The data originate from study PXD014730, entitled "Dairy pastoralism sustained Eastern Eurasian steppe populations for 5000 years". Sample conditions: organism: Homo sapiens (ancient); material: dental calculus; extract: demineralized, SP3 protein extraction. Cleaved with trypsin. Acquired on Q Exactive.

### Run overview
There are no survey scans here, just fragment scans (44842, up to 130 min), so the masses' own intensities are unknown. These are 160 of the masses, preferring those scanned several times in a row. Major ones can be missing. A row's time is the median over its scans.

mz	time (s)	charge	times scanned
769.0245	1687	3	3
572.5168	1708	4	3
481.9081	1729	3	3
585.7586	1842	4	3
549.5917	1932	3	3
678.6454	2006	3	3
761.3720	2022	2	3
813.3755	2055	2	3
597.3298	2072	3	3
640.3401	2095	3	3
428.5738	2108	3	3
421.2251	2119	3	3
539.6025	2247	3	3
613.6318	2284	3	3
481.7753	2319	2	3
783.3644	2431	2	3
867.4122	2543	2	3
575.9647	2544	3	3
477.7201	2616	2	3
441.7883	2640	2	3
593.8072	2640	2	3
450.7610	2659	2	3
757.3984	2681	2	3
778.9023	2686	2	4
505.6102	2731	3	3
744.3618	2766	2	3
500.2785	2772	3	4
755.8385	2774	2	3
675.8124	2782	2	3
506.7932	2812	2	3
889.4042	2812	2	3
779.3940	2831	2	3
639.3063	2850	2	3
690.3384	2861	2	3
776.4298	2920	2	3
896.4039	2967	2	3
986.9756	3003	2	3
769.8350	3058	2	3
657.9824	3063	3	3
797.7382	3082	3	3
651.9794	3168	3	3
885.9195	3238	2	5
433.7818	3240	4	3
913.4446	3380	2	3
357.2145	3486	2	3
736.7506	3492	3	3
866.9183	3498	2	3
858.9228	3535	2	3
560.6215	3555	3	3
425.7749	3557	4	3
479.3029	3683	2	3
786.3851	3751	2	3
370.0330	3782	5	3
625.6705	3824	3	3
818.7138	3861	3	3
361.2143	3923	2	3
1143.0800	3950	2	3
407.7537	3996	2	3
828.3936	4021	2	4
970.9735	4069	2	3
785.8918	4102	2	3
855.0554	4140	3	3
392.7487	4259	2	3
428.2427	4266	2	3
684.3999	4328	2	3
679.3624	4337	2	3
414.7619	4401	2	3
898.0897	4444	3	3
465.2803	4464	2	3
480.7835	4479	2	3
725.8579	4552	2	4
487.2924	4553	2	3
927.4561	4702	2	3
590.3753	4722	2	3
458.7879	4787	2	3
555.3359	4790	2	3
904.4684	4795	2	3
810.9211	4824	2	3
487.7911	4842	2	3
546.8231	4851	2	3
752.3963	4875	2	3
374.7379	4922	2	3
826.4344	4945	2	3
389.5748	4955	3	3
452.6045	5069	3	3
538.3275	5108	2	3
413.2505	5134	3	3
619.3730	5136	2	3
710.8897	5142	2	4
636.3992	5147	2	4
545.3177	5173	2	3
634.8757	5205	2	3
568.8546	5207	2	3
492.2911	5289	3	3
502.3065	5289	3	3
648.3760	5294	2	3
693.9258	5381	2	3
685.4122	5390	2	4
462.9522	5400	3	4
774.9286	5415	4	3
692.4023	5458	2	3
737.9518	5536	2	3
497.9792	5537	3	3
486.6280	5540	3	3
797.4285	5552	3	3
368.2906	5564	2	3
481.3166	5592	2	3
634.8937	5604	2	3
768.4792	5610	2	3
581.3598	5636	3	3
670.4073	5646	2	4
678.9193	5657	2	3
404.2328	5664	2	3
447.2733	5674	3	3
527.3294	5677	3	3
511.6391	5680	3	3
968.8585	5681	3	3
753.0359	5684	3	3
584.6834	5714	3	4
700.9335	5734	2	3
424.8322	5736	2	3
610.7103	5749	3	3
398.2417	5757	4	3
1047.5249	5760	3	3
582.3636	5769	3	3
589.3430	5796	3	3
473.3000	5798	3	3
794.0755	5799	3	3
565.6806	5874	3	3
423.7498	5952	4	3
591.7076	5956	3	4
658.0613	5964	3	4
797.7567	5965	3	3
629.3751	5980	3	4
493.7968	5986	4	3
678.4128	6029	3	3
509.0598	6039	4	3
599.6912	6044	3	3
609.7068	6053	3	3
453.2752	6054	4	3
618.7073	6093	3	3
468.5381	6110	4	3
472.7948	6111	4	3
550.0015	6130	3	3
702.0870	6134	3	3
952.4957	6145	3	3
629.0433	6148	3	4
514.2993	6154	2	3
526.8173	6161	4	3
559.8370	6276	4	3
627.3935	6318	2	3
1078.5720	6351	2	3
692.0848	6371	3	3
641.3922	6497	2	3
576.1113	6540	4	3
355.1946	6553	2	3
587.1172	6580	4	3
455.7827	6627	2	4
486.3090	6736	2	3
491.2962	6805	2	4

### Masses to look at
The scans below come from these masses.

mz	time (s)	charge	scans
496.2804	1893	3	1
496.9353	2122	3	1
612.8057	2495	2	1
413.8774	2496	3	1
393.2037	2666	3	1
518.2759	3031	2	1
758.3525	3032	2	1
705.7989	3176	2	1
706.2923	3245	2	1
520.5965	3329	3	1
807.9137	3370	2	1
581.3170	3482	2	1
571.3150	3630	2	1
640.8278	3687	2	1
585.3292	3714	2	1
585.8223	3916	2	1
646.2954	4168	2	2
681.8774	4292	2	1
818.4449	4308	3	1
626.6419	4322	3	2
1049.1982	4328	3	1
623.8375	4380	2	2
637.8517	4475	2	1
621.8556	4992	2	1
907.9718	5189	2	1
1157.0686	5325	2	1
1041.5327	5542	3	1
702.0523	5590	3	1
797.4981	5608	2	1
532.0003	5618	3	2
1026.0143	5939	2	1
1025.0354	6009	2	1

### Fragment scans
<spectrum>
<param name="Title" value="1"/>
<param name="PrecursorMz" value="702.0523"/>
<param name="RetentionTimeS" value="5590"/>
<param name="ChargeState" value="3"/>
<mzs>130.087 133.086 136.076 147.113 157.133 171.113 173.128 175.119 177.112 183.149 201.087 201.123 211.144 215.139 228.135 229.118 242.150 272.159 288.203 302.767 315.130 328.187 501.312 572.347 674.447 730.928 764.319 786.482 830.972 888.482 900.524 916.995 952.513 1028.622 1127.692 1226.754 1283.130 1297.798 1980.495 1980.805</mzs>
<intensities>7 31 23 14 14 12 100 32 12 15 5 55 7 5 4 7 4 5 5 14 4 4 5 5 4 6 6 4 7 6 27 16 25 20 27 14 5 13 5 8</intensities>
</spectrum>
Annotated peaks: 173.128 is a2, 201.123 is b2, 175.119 is y1, 900.524 is y9, 1127.692 is y11, 952.513 is y19^2+, 136.076 is imm. Y, 1028.622 is y10, 916.995 is y18^2+, 1226.754 is y12, 1297.798 is y13, 171.113 is int AV, 830.972 is y16^2+, 730.928 is y14^2+, 888.482 is y17^2+, 215.139 is int TL, 501.312 is y5, 572.347 is y6, 272.159 is b3, 201.087 is int AE, 786.482 is y8, 242.150 is int LAG, 315.130 is int AGN(+0.98)A
Assignment: SLAGN(+0.98)AEYAVVKNTLAAIAAR (secure, 99%)

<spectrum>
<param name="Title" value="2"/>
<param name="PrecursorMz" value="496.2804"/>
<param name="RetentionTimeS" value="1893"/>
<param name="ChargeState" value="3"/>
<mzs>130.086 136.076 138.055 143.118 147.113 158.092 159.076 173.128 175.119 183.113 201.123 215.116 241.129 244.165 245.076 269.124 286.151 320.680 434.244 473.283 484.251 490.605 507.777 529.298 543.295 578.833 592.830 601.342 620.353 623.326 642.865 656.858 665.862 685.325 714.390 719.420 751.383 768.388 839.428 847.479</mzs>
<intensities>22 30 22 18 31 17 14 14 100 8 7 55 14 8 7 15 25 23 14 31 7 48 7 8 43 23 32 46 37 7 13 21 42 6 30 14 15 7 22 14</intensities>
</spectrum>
Annotated peaks: 175.119 is y1, 490.605 is precursor-NH3^3+, 601.342 is y10^2+, 543.295 is b9^2+, 665.862 is y11^2+, 620.353 is y5, 592.830 is b10^2+, 473.283 is y4, 286.151 is b2, 320.680 is b5^2+, 656.858 is b11^2+, 158.092 is y1-NH3, 269.124 is b2-NH3, 751.383 is b6-NH3, 434.244 is b7^2+, 847.479 is y7, 719.420 is y6, 623.326 is b5-NH3, 507.777 is b8^2+, 484.251 is b4
Assignment: REPTRQVFAVQR (secure, 99%)

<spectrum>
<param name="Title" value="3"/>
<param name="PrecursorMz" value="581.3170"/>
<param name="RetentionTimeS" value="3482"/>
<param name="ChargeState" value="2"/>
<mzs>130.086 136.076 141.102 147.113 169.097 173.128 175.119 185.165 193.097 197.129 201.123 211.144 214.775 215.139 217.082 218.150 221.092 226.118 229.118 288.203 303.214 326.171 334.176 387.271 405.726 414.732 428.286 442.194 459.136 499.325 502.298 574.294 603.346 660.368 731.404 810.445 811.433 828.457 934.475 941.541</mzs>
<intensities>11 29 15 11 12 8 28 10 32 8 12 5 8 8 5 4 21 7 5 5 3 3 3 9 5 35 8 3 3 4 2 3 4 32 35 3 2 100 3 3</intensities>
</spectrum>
Annotated peaks: 828.457 is y8, 414.732 is y8^2+, 731.404 is y7, 193.097 is a2, 660.368 is y6, 136.076 is imm. Y, 175.119 is y1, 221.092 is b2, 141.102 is int PA-CO, 169.097 is int PA, 387.271 is y3, 226.118 is int PAG, 405.726 is y8-H2O^2+, 211.144 is int LP, 217.082 is int TD, 288.203 is y2, 603.346 is y5, 941.541 is y9, 810.445 is y8-H2O, 442.194 is int PAGTD, 334.176 is b3, 811.433 is y8-NH3, 502.298 is y4
Assignment: GYLPAGTDVLR (secure, 99%)

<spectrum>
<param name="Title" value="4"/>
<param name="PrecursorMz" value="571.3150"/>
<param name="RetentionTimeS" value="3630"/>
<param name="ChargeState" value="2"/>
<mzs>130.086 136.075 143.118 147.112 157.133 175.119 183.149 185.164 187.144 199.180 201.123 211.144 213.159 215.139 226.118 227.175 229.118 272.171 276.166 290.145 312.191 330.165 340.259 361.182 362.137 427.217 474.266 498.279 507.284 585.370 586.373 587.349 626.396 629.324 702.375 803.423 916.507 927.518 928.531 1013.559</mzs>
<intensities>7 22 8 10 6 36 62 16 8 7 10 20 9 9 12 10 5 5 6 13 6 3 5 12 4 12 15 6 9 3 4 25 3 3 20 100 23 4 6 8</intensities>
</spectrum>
Annotated peaks: 803.423 is y7, 183.149 is int PI-CO, 175.119 is y1, 587.349 is y5, 916.507 is y8, 702.375 is y6, 211.144 is int PI, 474.266 is y4, 290.145 is y2, 226.118 is b3, 361.182 is y3, 427.217 is int PITD, 227.175 is int IL, 201.123 is int DI-CO, 507.284 is y9^2+, 215.139 is int IT, 187.144 is int IT-CO, 1013.559 is y9, 199.180 is int IL-CO, 498.279 is y9-H2O^2+, 312.191 is int PIT, 229.118 is int DI, 330.165 is int ITD
Assignment: GAPITDILADR (secure, 99%)

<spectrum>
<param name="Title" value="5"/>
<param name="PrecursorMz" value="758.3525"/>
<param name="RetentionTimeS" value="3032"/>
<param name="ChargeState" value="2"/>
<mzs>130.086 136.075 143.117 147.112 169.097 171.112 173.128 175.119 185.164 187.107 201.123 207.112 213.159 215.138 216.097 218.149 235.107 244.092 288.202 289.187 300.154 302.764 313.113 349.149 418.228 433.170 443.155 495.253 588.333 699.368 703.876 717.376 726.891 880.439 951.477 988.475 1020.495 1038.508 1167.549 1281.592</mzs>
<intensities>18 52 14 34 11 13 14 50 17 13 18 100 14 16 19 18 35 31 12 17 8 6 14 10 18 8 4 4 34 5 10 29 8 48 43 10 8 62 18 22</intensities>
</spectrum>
Annotated peaks: 207.112 is a2, 1038.508 is y10, 136.075 is imm. Y, 880.439 is y8, 951.477 is y9, 235.107 is b2, 147.112 is y1, 588.333 is y6, 244.092 is int NE, 717.376 is y7, 1281.592 is y12, 216.097 is int NE-CO, 218.149 is y2, 201.123 is y2-NH3, 418.228 is y4, 130.086 is y1-NH3, 1167.549 is y11, 289.187 is y3, 143.117 is int GL-CO, 171.112 is int GL, 349.149 is b3, 300.154 is int EGL, 1020.495 is y10-H2O, 699.368 is y7-H2O
Assignment: SFNESAYEGLEAAK (secure, 99%)

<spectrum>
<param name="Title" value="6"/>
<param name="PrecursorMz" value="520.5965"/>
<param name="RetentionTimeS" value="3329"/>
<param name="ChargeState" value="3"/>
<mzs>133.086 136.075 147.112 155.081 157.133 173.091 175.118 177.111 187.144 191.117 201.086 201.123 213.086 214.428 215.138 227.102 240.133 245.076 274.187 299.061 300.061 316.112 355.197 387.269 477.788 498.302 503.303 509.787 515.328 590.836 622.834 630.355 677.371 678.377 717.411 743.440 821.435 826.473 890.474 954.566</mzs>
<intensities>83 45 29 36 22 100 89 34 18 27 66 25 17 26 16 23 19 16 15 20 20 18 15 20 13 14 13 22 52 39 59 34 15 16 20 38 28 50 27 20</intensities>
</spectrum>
Annotated peaks: 173.091 is a2, 175.118 is y1, 201.086 is b2, 622.834 is y10^2+, 515.328 is y4, 826.473 is y7-CH4SO, 590.836 is y10-CH4SO^2+, 743.440 is y6, 630.355 is y5, 890.474 is y7, 227.102 is int PE, 509.787 is y8^2+, 387.269 is y3, 954.566 is y8-CH4SO, 316.112 is b3, 213.086 is int DP, 245.076 is int ED, 355.197 is int PEK, 274.187 is y2, 498.302 is y4-NH3, 477.788 is y8-CH4SO^2+
Assignment: AEDPEKM(+15.99)LN(+0.98)QLVR (secure, 98%)

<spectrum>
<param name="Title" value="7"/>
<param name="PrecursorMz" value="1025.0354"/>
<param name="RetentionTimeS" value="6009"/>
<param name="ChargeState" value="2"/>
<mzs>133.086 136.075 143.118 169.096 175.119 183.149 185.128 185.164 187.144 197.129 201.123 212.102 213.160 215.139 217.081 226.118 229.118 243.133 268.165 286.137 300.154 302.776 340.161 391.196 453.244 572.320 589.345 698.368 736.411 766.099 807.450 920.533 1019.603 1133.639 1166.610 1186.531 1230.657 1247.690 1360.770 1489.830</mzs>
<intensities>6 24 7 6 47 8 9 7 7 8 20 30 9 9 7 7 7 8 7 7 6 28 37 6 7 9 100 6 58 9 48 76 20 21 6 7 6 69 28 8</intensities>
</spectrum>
Annotated peaks: 589.345 is y5, 920.533 is y8, 1247.690 is y11, 736.411 is y6, 807.450 is y7, 175.119 is y1, 340.161 is int PNQ, 212.102 is int PN, 1360.770 is y12, 1133.639 is y10, 1019.603 is y9, 213.160 is int VL, 185.128 is int LA, 572.320 is y5-NH3, 453.244 is int PNQI, 185.164 is int VL-CO, 268.165 is int PGL, 1230.657 is y11-NH3
Assignment: SDFPNQINNVLAFPGLFR (secure, 99%)

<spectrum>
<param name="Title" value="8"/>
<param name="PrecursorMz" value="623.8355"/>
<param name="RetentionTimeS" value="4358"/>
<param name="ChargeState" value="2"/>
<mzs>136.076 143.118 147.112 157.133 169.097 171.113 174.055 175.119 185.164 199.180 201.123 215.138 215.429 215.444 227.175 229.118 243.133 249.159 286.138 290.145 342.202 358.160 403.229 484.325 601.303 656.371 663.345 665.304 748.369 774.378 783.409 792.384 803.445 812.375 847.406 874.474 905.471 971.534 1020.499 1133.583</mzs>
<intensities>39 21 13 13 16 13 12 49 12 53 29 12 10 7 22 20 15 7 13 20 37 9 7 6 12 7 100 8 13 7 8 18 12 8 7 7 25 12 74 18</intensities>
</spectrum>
Annotated peaks: 663.345 is y5, 1020.499 is y8, 199.180 is a2, 175.119 is y1, 136.076 is imm. Y, 342.202 is b3, 201.123 is int LD-CO, 905.471 is y7, 227.175 is b2, 290.145 is y2, 229.118 is int LD, 792.384 is y6, 1133.583 is y9, 243.133 is int LE, 215.138 is int LE-CO, 358.160 is int DLE, 403.229 is y3, 774.378 is y6-H2O
Assignment: ILDLEPYLDR (secure, 99%)

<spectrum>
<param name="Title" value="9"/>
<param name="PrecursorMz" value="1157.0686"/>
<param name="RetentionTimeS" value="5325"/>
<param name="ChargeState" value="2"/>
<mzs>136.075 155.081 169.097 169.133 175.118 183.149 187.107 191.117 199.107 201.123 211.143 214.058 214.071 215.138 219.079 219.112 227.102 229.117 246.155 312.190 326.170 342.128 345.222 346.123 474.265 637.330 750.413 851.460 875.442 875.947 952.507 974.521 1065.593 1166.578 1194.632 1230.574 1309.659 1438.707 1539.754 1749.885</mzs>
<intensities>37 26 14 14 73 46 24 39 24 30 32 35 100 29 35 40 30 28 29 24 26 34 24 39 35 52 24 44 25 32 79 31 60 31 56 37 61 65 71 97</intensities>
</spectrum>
Annotated peaks: 1749.885 is y15, 952.507 is y8, 175.118 is y1, 1539.754 is y13, 1438.707 is y12, 1309.659 is y11, 1065.593 is y9, 1194.632 is y10, 637.330 is y5, 183.149 is int PL-CO, 851.460 is y7, 219.112 is b2, 191.117 is a2, 346.123 is int TDE, 136.075 is imm. Y, 474.265 is y4, 342.128 is int DEP, 875.947 is y15^2+ M+1, 211.143 is int PL, 227.102 is int EP, 201.123 is int EV-CO, 215.138 is int LT, 246.155 is y2, 229.117 is int EV, 875.442 is y15^2+, 312.190 is int PLT, 345.222 is y3, 750.413 is y6, 199.107 is int EP-CO
Assignment: AFTDEPLTEDELTTLYEVAR (secure, 99%)

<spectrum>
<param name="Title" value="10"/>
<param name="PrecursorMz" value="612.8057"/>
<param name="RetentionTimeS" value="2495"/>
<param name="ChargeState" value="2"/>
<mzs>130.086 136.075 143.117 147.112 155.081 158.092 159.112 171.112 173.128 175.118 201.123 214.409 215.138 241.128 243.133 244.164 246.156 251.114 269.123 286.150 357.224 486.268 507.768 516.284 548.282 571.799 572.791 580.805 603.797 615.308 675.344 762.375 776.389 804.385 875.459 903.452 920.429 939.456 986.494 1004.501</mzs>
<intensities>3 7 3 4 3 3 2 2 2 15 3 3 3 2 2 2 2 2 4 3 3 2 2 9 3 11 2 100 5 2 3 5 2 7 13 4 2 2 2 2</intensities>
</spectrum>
Annotated peaks: 580.805 is precursor-CH4SO^2+, 175.118 is y1, 875.459 is a7, 516.284 is y8-CH4SO^2+, 804.385 is b6, 603.797 is precursor-H2O^2+, 762.375 is y6-CH4SO, 269.123 is b2-NH3, 903.452 is b7, 286.150 is b2, 675.344 is b5, 158.092 is y1-NH3, 357.224 is y3-CH4SO, 548.282 is y8^2+, 986.494 is b8-CH4SO, 776.389 is a6, 486.268 is y4-CH4SO, 615.308 is y5-CH4SO, 939.456 is y7
Assignment: ERLFEQ(+0.98)VM(+15.99)R (secure, 99%)

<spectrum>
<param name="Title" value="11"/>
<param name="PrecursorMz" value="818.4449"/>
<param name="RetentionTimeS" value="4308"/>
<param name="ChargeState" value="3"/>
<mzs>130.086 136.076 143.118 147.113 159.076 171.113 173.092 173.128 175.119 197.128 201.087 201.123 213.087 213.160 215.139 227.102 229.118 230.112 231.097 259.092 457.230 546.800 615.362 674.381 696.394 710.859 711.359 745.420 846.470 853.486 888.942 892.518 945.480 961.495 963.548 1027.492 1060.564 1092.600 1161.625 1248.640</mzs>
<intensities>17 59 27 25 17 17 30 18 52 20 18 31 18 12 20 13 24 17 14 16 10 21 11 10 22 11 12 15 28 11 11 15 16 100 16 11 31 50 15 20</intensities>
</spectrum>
Annotated peaks: 961.495 is y9, 175.119 is y1, 1092.600 is b10, 1060.564 is y10, 201.123 is int LS, 173.092 is int TA, 846.470 is y8, 143.118 is int VA-CO, 229.118 is int EV, 696.394 is b6, 546.800 is b10^2+, 197.128 is int VP, 1248.640 is y12, 201.087 is int AE, 173.128 is int LS-CO, 171.113 is int VA, 159.076 is int TG, 963.548 is b9, 259.092 is int EE, 1161.625 is y11, 892.518 is b8, 745.420 is y7, 231.097 is int EE-CO, 674.381 is y6
Assignment: KPLEEVPVAELSTVDTALEVTGR (secure, 99%)

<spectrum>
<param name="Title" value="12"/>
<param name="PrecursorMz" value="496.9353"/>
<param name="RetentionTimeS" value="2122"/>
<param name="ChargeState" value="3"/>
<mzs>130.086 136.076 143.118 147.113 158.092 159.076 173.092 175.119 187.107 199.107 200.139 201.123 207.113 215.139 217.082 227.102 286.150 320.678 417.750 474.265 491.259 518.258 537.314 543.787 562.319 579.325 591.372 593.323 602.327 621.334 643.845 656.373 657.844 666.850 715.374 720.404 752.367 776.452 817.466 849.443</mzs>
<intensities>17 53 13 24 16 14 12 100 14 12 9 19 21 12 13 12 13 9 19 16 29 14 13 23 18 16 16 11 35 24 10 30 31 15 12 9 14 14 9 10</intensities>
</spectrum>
Compared with scan 2, the neutral mass is about 1.96 Da heavier. Recurring here: that scan's b2, b5^2+ and y1. Moved by the same mass, divided by the ion's charge: that scan's b11^2+ to 657.844, y7 to 849.443, y10^2+ to 602.327, y11^2+ to 666.850.
Annotated peaks: 175.119 is y1, 602.327 is y10^2+, 657.844 is b11^2+, 491.259 is precursor-NH3^3+, 621.334 is y5, 543.787 is b9^2+, 158.092 is y1-NH3, 474.265 is y4, 666.850 is y11^2+, 752.367 is b6-NH3, 286.150 is b2, 227.102 is int EP, 199.107 is int PT, 593.323 is b10^2+, 849.443 is y7, 320.678 is b5^2+, 720.404 is y6
Assignment: REPTRQ(+0.98)VFAVQ(+0.98)R (secure, 99%)

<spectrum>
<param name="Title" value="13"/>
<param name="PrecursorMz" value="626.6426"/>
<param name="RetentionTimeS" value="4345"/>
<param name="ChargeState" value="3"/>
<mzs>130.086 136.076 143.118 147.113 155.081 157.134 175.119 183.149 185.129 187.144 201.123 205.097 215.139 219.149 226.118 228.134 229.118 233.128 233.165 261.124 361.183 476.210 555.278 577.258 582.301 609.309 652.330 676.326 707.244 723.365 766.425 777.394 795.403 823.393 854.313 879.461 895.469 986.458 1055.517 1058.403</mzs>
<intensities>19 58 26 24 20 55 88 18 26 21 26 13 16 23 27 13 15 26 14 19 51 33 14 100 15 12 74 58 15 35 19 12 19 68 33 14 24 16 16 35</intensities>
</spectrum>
Annotated peaks: 577.258 is y5, 175.119 is y1, 823.393 is y7, 136.076 is imm. Y, 676.326 is y6, 361.183 is y3, 476.210 is y4, 233.128 is int PY-CO, 201.123 is int IS, 261.124 is int PY, 795.403 is b7, 986.458 is y8, 1055.517 is b9, 205.097 is int GF, 777.394 is b7-H2O
Assignment: FDKGFISPYFVTDADR (secure, 99%)

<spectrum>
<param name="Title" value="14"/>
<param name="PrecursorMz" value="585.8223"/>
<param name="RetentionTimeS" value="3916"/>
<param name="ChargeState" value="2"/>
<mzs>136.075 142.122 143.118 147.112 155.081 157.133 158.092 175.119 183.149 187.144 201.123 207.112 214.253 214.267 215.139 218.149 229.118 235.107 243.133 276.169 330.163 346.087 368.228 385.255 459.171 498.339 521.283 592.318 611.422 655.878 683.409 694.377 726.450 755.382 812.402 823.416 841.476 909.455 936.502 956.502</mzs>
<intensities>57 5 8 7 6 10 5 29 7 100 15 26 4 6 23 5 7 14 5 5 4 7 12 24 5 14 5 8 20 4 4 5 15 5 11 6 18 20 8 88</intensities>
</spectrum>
Annotated peaks: 187.144 is a2, 956.502 is y8, 175.119 is y1, 385.255 is y3, 215.139 is b2, 611.422 is y5, 841.476 is y7, 726.450 is y6, 201.123 is int ID-CO, 498.339 is y4, 368.228 is y3-NH3, 346.087 is int DN(+0.98)D, 229.118 is int ID, 459.171 is int IDN(+0.98)D, 158.092 is y1-NH3, 330.163 is b3
Assignment: TIDN(+0.98)DIIPIR (secure, 99%)

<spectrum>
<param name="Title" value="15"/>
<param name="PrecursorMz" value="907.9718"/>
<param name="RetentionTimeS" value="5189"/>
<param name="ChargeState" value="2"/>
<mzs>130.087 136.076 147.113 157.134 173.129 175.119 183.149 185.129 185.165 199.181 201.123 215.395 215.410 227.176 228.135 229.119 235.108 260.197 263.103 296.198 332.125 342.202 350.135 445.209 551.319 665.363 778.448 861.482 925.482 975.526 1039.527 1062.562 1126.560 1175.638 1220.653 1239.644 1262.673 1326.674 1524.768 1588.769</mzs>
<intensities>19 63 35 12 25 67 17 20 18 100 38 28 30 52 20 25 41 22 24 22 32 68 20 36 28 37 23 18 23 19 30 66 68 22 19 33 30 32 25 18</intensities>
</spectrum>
Annotated peaks: 199.181 is a2, 1126.560 is y10, 342.202 is b3, 1062.562 is y10-CH4SO, 227.176 is b2, 235.108 is int FS, 201.123 is int SL, 665.363 is y6, 147.113 is y1, 1239.644 is y11, 332.125 is int DFS-H2O, 1326.674 is y12, 1039.527 is y9, 1262.673 is y12-CH4SO, 551.319 is y5, 229.119 is int ID, 173.129 is int SL-CO, 1524.768 is y14-CH4SO, 263.103 is int DF, 925.482 is y8, 778.448 is y7, 1175.638 is y11-CH4SO, 260.197 is y2, 350.135 is int DFS, 228.135 is int IN, 975.526 is y9-CH4SO, 130.087 is y1-NH3, 1588.769 is y14, 861.482 is y8-CH4SO
Assignment: LIDFSLSNM(+15.99)INSGFLK (secure, 99%)

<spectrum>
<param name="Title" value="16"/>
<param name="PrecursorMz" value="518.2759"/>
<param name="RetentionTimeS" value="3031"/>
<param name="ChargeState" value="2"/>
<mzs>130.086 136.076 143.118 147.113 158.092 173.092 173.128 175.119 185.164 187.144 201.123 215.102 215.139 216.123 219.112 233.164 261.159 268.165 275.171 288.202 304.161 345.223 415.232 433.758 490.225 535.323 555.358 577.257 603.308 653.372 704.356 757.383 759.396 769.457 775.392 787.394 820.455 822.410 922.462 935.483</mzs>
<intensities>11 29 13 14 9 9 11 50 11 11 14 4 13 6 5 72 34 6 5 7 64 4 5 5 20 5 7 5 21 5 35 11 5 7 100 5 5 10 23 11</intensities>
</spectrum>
Annotated peaks: 775.392 is y7, 233.164 is a2, 304.161 is y2, 175.119 is y1, 704.356 is y6, 261.159 is b2, 922.462 is y8, 603.308 is y5, 490.225 is y4, 215.139 is int TI, 187.144 is int TI-CO, 757.383 is y7-H2O, 158.092 is y1-NH3, 173.092 is int AT, 219.112 is int FA, 415.232 is b4-H2O
Assignment: LFATIADER (secure, 99%)

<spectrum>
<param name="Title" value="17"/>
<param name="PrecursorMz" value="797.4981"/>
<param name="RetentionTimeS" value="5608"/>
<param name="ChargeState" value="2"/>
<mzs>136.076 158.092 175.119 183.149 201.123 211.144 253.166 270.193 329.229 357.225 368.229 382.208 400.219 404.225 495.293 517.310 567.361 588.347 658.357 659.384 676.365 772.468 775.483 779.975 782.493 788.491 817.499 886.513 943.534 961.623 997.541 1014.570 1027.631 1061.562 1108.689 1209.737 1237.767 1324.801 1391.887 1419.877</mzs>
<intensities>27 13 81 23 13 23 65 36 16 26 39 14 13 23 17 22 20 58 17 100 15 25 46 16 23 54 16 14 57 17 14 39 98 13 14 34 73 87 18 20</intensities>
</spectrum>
Annotated peaks: 1027.631 is y9, 1324.801 is y12, 175.119 is y1, 1237.767 is y11, 253.166 is b2-NH3, 788.491 is precursor-H2O^2+, 368.229 is y3-NH3, 270.193 is b2, 1209.737 is b11, 357.225 is b3, 211.144 is int PL, 183.149 is int PL-CO, 1419.877 is b13, 567.361 is b5, 1391.887 is a13, 961.623 is b9, 817.499 is y7, 329.229 is a3, 1108.689 is b10, 158.092 is y1-NH3
Assignment: LRSPLPLLAFTPLR (secure, 99%)

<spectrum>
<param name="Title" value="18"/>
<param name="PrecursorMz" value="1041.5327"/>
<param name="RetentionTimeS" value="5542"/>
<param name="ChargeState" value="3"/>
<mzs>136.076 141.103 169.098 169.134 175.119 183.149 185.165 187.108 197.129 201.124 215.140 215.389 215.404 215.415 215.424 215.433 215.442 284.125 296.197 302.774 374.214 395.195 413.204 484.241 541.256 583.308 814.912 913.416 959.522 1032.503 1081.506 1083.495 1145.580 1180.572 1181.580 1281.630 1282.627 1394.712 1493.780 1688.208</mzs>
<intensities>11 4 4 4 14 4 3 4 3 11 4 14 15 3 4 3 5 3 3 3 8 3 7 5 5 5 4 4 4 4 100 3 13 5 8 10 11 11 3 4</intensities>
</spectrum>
Annotated peaks: 1081.506 is y9, 175.119 is y1, 1145.580 is b11, 1282.627 is y11 M+1, 201.124 is int VT, 136.076 is imm. Y, 1394.712 is y12, 1281.630 is y11, 1181.580 is y10 M+1, 374.214 is y3, 413.204 is int PVTD, 541.256 is y9^2+, 583.308 is int PVTDAV, 1180.572 is y10, 484.241 is int PVTDA, 913.416 is y7, 959.522 is b9, 169.098 is int PA, 814.912 is b16^2+, 141.103 is int PA-CO, 169.134 is int PV-CO, 215.140 is int IT, 197.129 is int PV, 284.125 is int GEP, 296.197 is b3-NH3, 1493.780 is y13
Assignment: LKADAEAFLGEPVTDAVITVPAYFNDAQR as its M+1 isotope (probable, 90%)

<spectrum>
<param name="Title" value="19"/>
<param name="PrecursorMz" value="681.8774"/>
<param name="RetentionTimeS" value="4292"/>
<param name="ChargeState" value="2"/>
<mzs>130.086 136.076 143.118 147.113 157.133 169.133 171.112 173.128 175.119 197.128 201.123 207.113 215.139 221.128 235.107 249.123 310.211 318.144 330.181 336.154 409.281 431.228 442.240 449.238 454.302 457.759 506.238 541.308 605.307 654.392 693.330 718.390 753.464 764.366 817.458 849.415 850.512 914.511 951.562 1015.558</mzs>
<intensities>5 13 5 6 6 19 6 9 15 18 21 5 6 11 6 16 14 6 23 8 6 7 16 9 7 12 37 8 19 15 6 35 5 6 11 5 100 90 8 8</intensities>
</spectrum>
Annotated peaks: 850.512 is y8-CH4SO, 914.511 is y8, 506.238 is y4, 718.390 is y6, 330.181 is b3-H2O, 201.123 is b2, 169.133 is int PV-CO, 605.307 is y5, 197.128 is int PV, 442.240 is y4-CH4SO, 249.123 is int FT, 175.119 is y1, 654.392 is y6-CH4SO, 310.211 is int PVL, 457.759 is y8^2+, 221.128 is int FT-CO, 817.458 is y7, 449.238 is b4, 173.128 is a2, 336.154 is int SFT, 1015.558 is y9, 951.562 is y9-CH4SO, 541.308 is y5-CH4SO, 431.228 is b4-H2O, 235.107 is int SF, 318.144 is int SFT-H2O, 409.281 is int PVLV, 753.464 is y7-CH4SO, 207.113 is int SF-CO
Assignment: LSFTPVLVPM(+15.99)SR (secure, 99%)

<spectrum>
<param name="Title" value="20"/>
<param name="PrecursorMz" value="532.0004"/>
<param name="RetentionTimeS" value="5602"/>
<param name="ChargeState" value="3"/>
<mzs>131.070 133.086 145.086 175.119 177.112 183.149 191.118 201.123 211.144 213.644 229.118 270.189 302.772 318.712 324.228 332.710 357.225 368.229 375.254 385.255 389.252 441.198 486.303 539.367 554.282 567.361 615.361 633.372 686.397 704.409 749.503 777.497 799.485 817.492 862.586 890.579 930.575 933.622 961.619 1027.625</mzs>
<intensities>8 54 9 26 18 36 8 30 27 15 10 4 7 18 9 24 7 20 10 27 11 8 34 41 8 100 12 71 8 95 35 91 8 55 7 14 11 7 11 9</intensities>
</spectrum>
Same neutral mass as scan 17, at another charge and at about the same time. Shared peaks include that scan's b2, b3, b5, b9, y1, y7 and y9.
Annotated peaks: 567.361 is b5, 704.409 is y6, 777.497 is b7, 633.372 is y5, 817.492 is y7, 539.367 is a5, 183.149 is int PL-CO, 749.503 is a7, 486.303 is y4, 385.255 is y3, 211.144 is int PL, 175.119 is y1, 332.710 is b6^2+, 368.229 is y3-NH3, 890.579 is b8, 615.361 is y5-H2O, 930.575 is y8, 389.252 is b7^2+, 961.619 is b9, 324.228 is int LPL, 1027.625 is y9, 799.485 is y7-H2O, 686.397 is y6-H2O, 933.622 is a9, 862.586 is a8, 357.225 is b3, 270.189 is b2
Assignment: LRSPLPLLAFTPLR (secure, 99%)

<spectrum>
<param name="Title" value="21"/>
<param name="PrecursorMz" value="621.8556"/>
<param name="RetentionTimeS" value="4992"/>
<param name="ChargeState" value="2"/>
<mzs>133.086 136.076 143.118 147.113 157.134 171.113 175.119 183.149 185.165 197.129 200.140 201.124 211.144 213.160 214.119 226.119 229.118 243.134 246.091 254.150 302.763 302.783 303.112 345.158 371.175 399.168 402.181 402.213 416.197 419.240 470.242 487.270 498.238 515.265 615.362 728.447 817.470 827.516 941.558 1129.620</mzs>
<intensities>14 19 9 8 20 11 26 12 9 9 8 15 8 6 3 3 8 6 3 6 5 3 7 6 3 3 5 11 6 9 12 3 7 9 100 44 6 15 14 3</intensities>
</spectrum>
Annotated peaks: 615.362 is y5, 728.447 is y6, 175.119 is y1, 827.516 is y7, 941.558 is y8, 183.149 is int IP-CO, 171.113 is b2, 402.213 is y3-NH3, 185.165 is int VI-CO, 143.118 is a2, 515.265 is b5, 419.240 is y3, 197.129 is int PV, 211.144 is int IP, 498.238 is b5-NH3, 303.112 is int GMN, 213.160 is int VI, 416.197 is b4, 345.158 is int MNV, 402.181 is int GMNV, 246.091 is int MN, 399.168 is b4-NH3, 1129.620 is y10, 214.119 is int NV, 487.270 is a5
Assignment: LGMNVIPVPFR (secure, 99%)

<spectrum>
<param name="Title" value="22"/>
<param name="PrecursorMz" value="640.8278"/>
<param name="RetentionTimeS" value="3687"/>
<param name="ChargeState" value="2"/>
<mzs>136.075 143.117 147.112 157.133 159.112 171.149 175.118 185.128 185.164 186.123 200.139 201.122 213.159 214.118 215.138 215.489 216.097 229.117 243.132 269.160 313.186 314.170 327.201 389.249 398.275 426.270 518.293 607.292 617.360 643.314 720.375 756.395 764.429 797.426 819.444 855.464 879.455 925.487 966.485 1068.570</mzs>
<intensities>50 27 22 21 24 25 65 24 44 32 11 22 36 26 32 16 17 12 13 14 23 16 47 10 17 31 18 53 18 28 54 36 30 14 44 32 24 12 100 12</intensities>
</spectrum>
Annotated peaks: 966.485 is y8, 175.118 is y1, 764.429 is y6, 879.455 is y7, 617.360 is y5, 518.293 is y4, 216.097 is b3, 389.249 is y3
Assignment: GASVSDFVEITR (secure, 99%)

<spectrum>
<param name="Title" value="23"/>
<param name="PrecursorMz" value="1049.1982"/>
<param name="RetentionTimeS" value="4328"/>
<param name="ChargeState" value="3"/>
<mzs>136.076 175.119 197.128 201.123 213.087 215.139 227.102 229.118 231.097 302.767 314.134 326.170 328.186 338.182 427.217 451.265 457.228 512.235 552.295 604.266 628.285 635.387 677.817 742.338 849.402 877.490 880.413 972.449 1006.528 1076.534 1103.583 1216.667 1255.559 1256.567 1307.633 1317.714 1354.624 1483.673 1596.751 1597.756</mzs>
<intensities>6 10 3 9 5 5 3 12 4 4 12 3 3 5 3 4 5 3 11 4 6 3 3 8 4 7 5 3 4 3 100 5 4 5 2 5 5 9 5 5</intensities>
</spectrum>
Annotated peaks: 1103.583 is y9, 229.118 is b2, 552.295 is y9^2+, 175.119 is y1, 1483.673 is b13, 201.123 is a2, 742.338 is b13^2+, 877.490 is y7, 628.285 is b11^2+, 136.076 is imm. Y, 1597.756 is b14 M+1, 1216.667 is y10, 1317.714 is y11, 457.228 is b4, 338.182 is y2, 213.087 is int PD, 1596.751 is b14, 215.139 is int IT, 1354.624 is b12, 1256.567 is b11 M+1, 1255.559 is b11, 604.266 is b5, 451.265 is y3, 849.402 is b15^2+, 231.097 is int TE, 1006.528 is y8, 1076.534 is b10-CH4SO, 227.102 is int PE, 972.449 is b8, 677.817 is b12^2+, 328.186 is b3, 635.387 is y5, 197.128 is int IT-H2O, 512.235 is int PADVE
Assignment: DIVEM(+15.99)PDRPADVEITETIPENQALIYR as its M+2 isotope (secure, 98%)

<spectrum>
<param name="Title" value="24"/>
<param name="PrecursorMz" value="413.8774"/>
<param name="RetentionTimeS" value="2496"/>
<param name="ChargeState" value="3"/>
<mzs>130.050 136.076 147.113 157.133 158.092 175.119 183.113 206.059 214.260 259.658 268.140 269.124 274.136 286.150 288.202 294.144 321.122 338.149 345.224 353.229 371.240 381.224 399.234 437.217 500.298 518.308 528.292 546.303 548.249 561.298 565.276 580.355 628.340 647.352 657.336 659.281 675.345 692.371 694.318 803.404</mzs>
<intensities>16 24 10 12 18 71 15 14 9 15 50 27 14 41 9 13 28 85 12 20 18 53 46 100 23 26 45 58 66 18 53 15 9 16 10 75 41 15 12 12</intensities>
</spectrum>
Compared with scan 10, this peptide measures about 15.01 Da heavier. The peaks in common include that scan's b2, b5 and y1.
Annotated peaks: 437.217 is y3, 338.149 is y2, 175.119 is y1, 548.249 is y4-NH3, 546.303 is b4, 381.224 is b3-H2O, 565.276 is y4, 268.140 is b2-H2O, 399.234 is b3, 528.292 is b4-H2O, 675.345 is b5, 286.150 is b2, 321.122 is y2-NH3, 269.124 is b2-NH3, 518.308 is a4, 371.240 is a3, 158.092 is y1-NH3, 647.352 is a5, 803.404 is b6, 694.318 is y5, 657.336 is b5-H2O
Assignment: ERLFEQVM(+31.99)R (probable, 90%)

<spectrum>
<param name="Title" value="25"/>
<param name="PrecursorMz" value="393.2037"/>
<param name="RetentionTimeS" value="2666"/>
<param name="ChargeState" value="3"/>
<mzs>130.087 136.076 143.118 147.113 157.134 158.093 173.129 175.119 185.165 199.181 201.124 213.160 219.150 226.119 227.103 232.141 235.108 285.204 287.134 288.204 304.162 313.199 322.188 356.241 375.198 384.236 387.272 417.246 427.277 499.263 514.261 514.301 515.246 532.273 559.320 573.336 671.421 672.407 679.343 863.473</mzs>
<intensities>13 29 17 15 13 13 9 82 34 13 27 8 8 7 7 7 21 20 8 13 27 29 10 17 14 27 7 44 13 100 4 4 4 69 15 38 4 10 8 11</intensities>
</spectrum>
Annotated peaks: 499.263 is b5, 175.119 is y1, 532.273 is y4, 417.246 is y3, 313.199 is b3, 304.162 is y2, 384.236 is b4, 285.204 is a3, 356.241 is a4, 158.093 is y1-NH3, 287.134 is y2-NH3, 679.343 is y5, 515.246 is y4-NH3, 514.261 is y4-H2O
Assignment: RGVADFDLER (secure, 99%)

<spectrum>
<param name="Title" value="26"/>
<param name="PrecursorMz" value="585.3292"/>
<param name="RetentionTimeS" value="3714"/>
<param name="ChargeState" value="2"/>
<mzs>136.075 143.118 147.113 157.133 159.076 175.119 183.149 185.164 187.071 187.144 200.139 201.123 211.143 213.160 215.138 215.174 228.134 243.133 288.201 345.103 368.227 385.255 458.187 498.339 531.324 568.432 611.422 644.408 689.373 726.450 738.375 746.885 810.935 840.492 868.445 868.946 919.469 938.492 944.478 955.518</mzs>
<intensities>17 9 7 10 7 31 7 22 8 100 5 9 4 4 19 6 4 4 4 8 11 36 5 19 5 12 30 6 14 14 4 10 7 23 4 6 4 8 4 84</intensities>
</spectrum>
Relative to scan 14, the neutral mass is about 0.99 Da lighter. Shared peaks include that scan's b2, y1, y3, y4, y5 and y6. Moved by the same mass: that scan's y7 to 840.492, y8 to 955.518.
Annotated peaks: 187.144 is a2, 955.518 is y8, 385.255 is y3, 175.119 is y1, 611.422 is y5, 840.492 is y7, 498.339 is y4, 215.138 is b2, 726.450 is y6, 368.227 is y3-NH3, 345.103 is int DND, 938.492 is y8-NH3, 183.149 is int IP-CO, 458.187 is int IDND, 288.201 is y2, 211.143 is int IP
Assignment: TIDNDIIPIR (secure, 99%)

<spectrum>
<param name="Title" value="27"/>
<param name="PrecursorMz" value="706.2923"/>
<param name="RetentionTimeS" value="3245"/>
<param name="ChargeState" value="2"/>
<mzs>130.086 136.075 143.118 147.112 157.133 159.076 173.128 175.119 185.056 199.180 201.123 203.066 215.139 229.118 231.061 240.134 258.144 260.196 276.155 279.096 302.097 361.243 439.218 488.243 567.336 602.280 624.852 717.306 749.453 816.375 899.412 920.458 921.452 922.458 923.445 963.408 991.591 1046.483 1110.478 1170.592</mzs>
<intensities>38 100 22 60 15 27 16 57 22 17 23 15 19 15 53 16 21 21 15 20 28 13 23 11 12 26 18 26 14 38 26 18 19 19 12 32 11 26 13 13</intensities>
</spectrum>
Annotated peaks: 136.075 is imm. Y, 147.112 is y1, 231.061 is b2, 130.086 is y1-NH3, 816.375 is y6, 963.408 is y7, 302.097 is b3, 1046.483 is y8-CH4SO, 602.280 is y4, 717.306 is y5, 899.412 is y7-CH4SO, 439.218 is y3, 258.144 is y2-H2O, 279.096 is int DY, 203.066 is a2, 276.155 is y2, 1110.478 is y8
Assignment: DN(+0.98)AFM(+15.99)VDYYEK (secure, 98%)

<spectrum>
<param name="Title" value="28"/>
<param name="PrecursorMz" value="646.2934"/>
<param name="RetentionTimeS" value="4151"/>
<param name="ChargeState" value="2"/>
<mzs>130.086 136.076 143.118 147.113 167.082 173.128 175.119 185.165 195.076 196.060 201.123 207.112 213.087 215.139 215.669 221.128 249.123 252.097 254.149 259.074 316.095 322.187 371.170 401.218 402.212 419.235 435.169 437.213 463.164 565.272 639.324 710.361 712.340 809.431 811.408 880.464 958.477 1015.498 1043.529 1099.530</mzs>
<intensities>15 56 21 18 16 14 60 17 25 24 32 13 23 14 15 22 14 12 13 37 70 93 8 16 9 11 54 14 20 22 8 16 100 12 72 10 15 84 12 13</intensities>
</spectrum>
Annotated peaks: 712.340 is y5, 322.187 is y2, 1015.498 is y8, 811.408 is y6, 316.095 is b3-H2O, 175.119 is y1, 259.074 is b2-H2O, 213.087 is b2-CH4SO, 565.272 is y4, 463.164 is b4-H2O, 958.477 is y7, 437.213 is y3
Assignment: EM(+15.99)GFVFQDFR (secure, 99%)

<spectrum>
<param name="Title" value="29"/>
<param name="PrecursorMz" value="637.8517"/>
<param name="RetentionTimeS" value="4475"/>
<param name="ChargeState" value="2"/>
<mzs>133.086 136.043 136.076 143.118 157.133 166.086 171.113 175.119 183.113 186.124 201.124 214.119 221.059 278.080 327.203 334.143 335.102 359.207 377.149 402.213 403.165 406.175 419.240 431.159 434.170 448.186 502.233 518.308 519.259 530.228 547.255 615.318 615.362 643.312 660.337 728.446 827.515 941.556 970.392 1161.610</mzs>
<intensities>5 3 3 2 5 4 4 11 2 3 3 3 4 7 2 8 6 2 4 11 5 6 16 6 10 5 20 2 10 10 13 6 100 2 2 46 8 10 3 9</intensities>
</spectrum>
Compared with scan 21, the neutral mass is about 31.99 Da heavier. The peaks in common include scan 21's b2, y1, y3, y5, y6, y7 and y8. Shifted by that mass: scan 21's b4 to 448.186, b5 to 547.255, y10 to 1161.610.
Annotated peaks: 615.362 is y5, 728.446 is y6, 419.240 is y3, 547.255 is b5, 402.213 is y3-NH3, 175.119 is y1, 519.259 is a5, 530.228 is b5-NH3, 434.170 is int GM(+31.99)NV, 941.556 is y8, 1161.610 is y10, 827.515 is y7, 334.143 is b3, 278.080 is int M(+31.99)N, 335.102 is int GM(+31.99)N, 431.159 is b4-NH3, 448.186 is b4, 377.149 is int M(+31.99)NV, 221.059 is int GM(+31.99), 171.113 is b2, 214.119 is int NV, 186.124 is int NV-CO, 143.118 is a2, 518.308 is y4, 660.337 is b6, 643.312 is b6-NH3, 327.203 is int NVI
Assignment: LGM(+31.99)NVIPVPFR (probable, 90%)

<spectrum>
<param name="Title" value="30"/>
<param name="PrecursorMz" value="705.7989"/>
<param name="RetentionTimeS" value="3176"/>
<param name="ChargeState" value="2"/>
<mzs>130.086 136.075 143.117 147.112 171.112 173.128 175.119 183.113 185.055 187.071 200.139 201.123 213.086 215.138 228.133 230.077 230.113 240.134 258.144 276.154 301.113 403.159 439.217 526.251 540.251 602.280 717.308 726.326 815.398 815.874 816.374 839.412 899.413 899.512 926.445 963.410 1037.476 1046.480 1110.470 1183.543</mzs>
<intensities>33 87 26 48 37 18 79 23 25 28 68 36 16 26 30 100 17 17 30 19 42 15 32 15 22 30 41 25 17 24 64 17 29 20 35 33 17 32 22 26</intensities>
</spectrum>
Against scan 27, this peptide measures about 0.99 Da lighter. Recurring here: scan 27's y1, y2, y3, y4, y5, y6, y7 and y8. Shifted by that mass: scan 27's b2 to 230.077, b3 to 301.113.
Annotated peaks: 230.077 is b2, 136.075 is imm. Y, 816.374 is y6, 147.112 is y1, 301.113 is b3, 717.308 is y5, 130.086 is y1-NH3, 963.410 is y7, 1046.480 is y8-CH4SO, 439.217 is y3, 602.280 is y4, 258.144 is y2-H2O, 899.413 is y7-CH4SO, 1110.470 is y8, 276.154 is y2
Assignment: DNAFM(+15.99)VDYYEK (secure, 99%)

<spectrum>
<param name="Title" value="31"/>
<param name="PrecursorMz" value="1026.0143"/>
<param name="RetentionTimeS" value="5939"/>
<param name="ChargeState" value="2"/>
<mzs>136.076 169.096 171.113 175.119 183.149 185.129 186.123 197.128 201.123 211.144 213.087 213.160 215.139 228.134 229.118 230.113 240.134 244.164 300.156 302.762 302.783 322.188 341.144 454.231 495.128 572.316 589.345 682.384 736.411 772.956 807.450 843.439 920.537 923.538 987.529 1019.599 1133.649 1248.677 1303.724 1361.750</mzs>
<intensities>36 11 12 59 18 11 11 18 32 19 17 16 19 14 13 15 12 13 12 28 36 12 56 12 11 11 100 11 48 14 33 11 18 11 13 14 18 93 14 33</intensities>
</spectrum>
Compared with scan 7, this peptide measures about 1.96 Da heavier. Recurring here: that scan's y1, y5, y6, y7, y8, y9 and y10.
Annotated peaks: 589.345 is y5, 1248.677 is y11, 175.119 is y1, 341.144 is int PN(+0.98)Q, 736.411 is y6, 1361.750 is y12, 807.450 is y7, 201.123 is int IN(+0.98)-CO, 1133.649 is y10, 920.537 is y8, 213.087 is int PN(+0.98), 213.160 is int VL, 1019.599 is y9, 229.118 is int IN(+0.98), 454.231 is int PN(+0.98)QI, 322.188 is y2, 171.113 is int GL, 572.316 is y5-NH3, 185.129 is int LA
Assignment: SDFPN(+0.98)QIN(+0.98)NVLAFPGLFR (uncertain, 60%); alternatively SDFPNQ(+0.98)IN(+0.98)NVLAFPGLFR (outside chance, 30%)
The fragments leave the site open.

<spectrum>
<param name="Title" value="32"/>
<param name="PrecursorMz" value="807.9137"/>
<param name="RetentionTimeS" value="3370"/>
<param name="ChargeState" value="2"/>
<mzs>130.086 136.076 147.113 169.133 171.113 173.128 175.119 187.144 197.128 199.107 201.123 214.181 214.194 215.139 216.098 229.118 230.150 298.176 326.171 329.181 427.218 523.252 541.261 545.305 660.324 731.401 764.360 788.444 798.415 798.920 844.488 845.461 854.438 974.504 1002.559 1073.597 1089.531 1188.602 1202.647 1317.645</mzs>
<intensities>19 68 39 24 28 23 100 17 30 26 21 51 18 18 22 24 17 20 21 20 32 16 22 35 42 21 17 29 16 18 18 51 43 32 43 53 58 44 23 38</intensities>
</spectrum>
Annotated peaks: 175.119 is y1, 854.438 is y8, 660.324 is y6, 545.305 is y5, 216.098 is b2, 329.181 is b3
Assignment: TNLAM(+15.99)TLPPDALGER (favoured, 75%); alternatively something else (outside chance, 25%)

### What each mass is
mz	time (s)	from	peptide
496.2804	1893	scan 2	REPTRQVFAVQR
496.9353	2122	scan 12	REPTRQ(+0.98)VFAVQ(+0.98)R
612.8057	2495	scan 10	ERLFEQ(+0.98)VM(+15.99)R
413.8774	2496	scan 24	ERLFEQVM(+31.99)R
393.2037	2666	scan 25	RGVADFDLER
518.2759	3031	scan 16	LFATIADER
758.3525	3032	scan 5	SFNESAYEGLEAAK
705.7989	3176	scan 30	DNAFM(+15.99)VDYYEK
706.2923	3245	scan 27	DN(+0.98)AFM(+15.99)VDYYEK
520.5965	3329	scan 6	AEDPEKM(+15.99)LN(+0.98)QLVR
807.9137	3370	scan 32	TNLAM(+15.99)TLPPDALGER (uncertain)
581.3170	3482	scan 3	GYLPAGTDVLR
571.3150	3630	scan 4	GAPITDILADR
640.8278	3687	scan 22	GASVSDFVEITR
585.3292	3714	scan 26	TIDNDIIPIR
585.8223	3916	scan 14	TIDN(+0.98)DIIPIR
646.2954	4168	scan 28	EM(+15.99)GFVFQDFR
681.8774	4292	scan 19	LSFTPVLVPM(+15.99)SR
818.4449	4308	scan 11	KPLEEVPVAELSTVDTALEVTGR
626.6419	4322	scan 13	FDKGFISPYFVTDADR
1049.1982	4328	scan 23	DIVEM(+15.99)PDRPADVEITETIPENQALIYR as its M+2 isotope
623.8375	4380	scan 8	ILDLEPYLDR
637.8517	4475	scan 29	LGM(+31.99)NVIPVPFR
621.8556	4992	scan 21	LGMNVIPVPFR
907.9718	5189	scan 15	LIDFSLSNM(+15.99)INSGFLK
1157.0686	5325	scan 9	AFTDEPLTEDELTTLYEVAR
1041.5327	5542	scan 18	LKADAEAFLGEPVTDAVITVPAYFNDAQR as its M+1 isotope
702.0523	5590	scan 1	SLAGN(+0.98)AEYAVVKNTLAAIAAR
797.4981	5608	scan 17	LRSPLPLLAFTPLR
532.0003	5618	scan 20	LRSPLPLLAFTPLR
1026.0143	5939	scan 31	SDFPN(+0.98)QIN(+0.98)NVLAFPGLFR (site uncertain)
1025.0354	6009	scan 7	SDFPNQINNVLAFPGLFR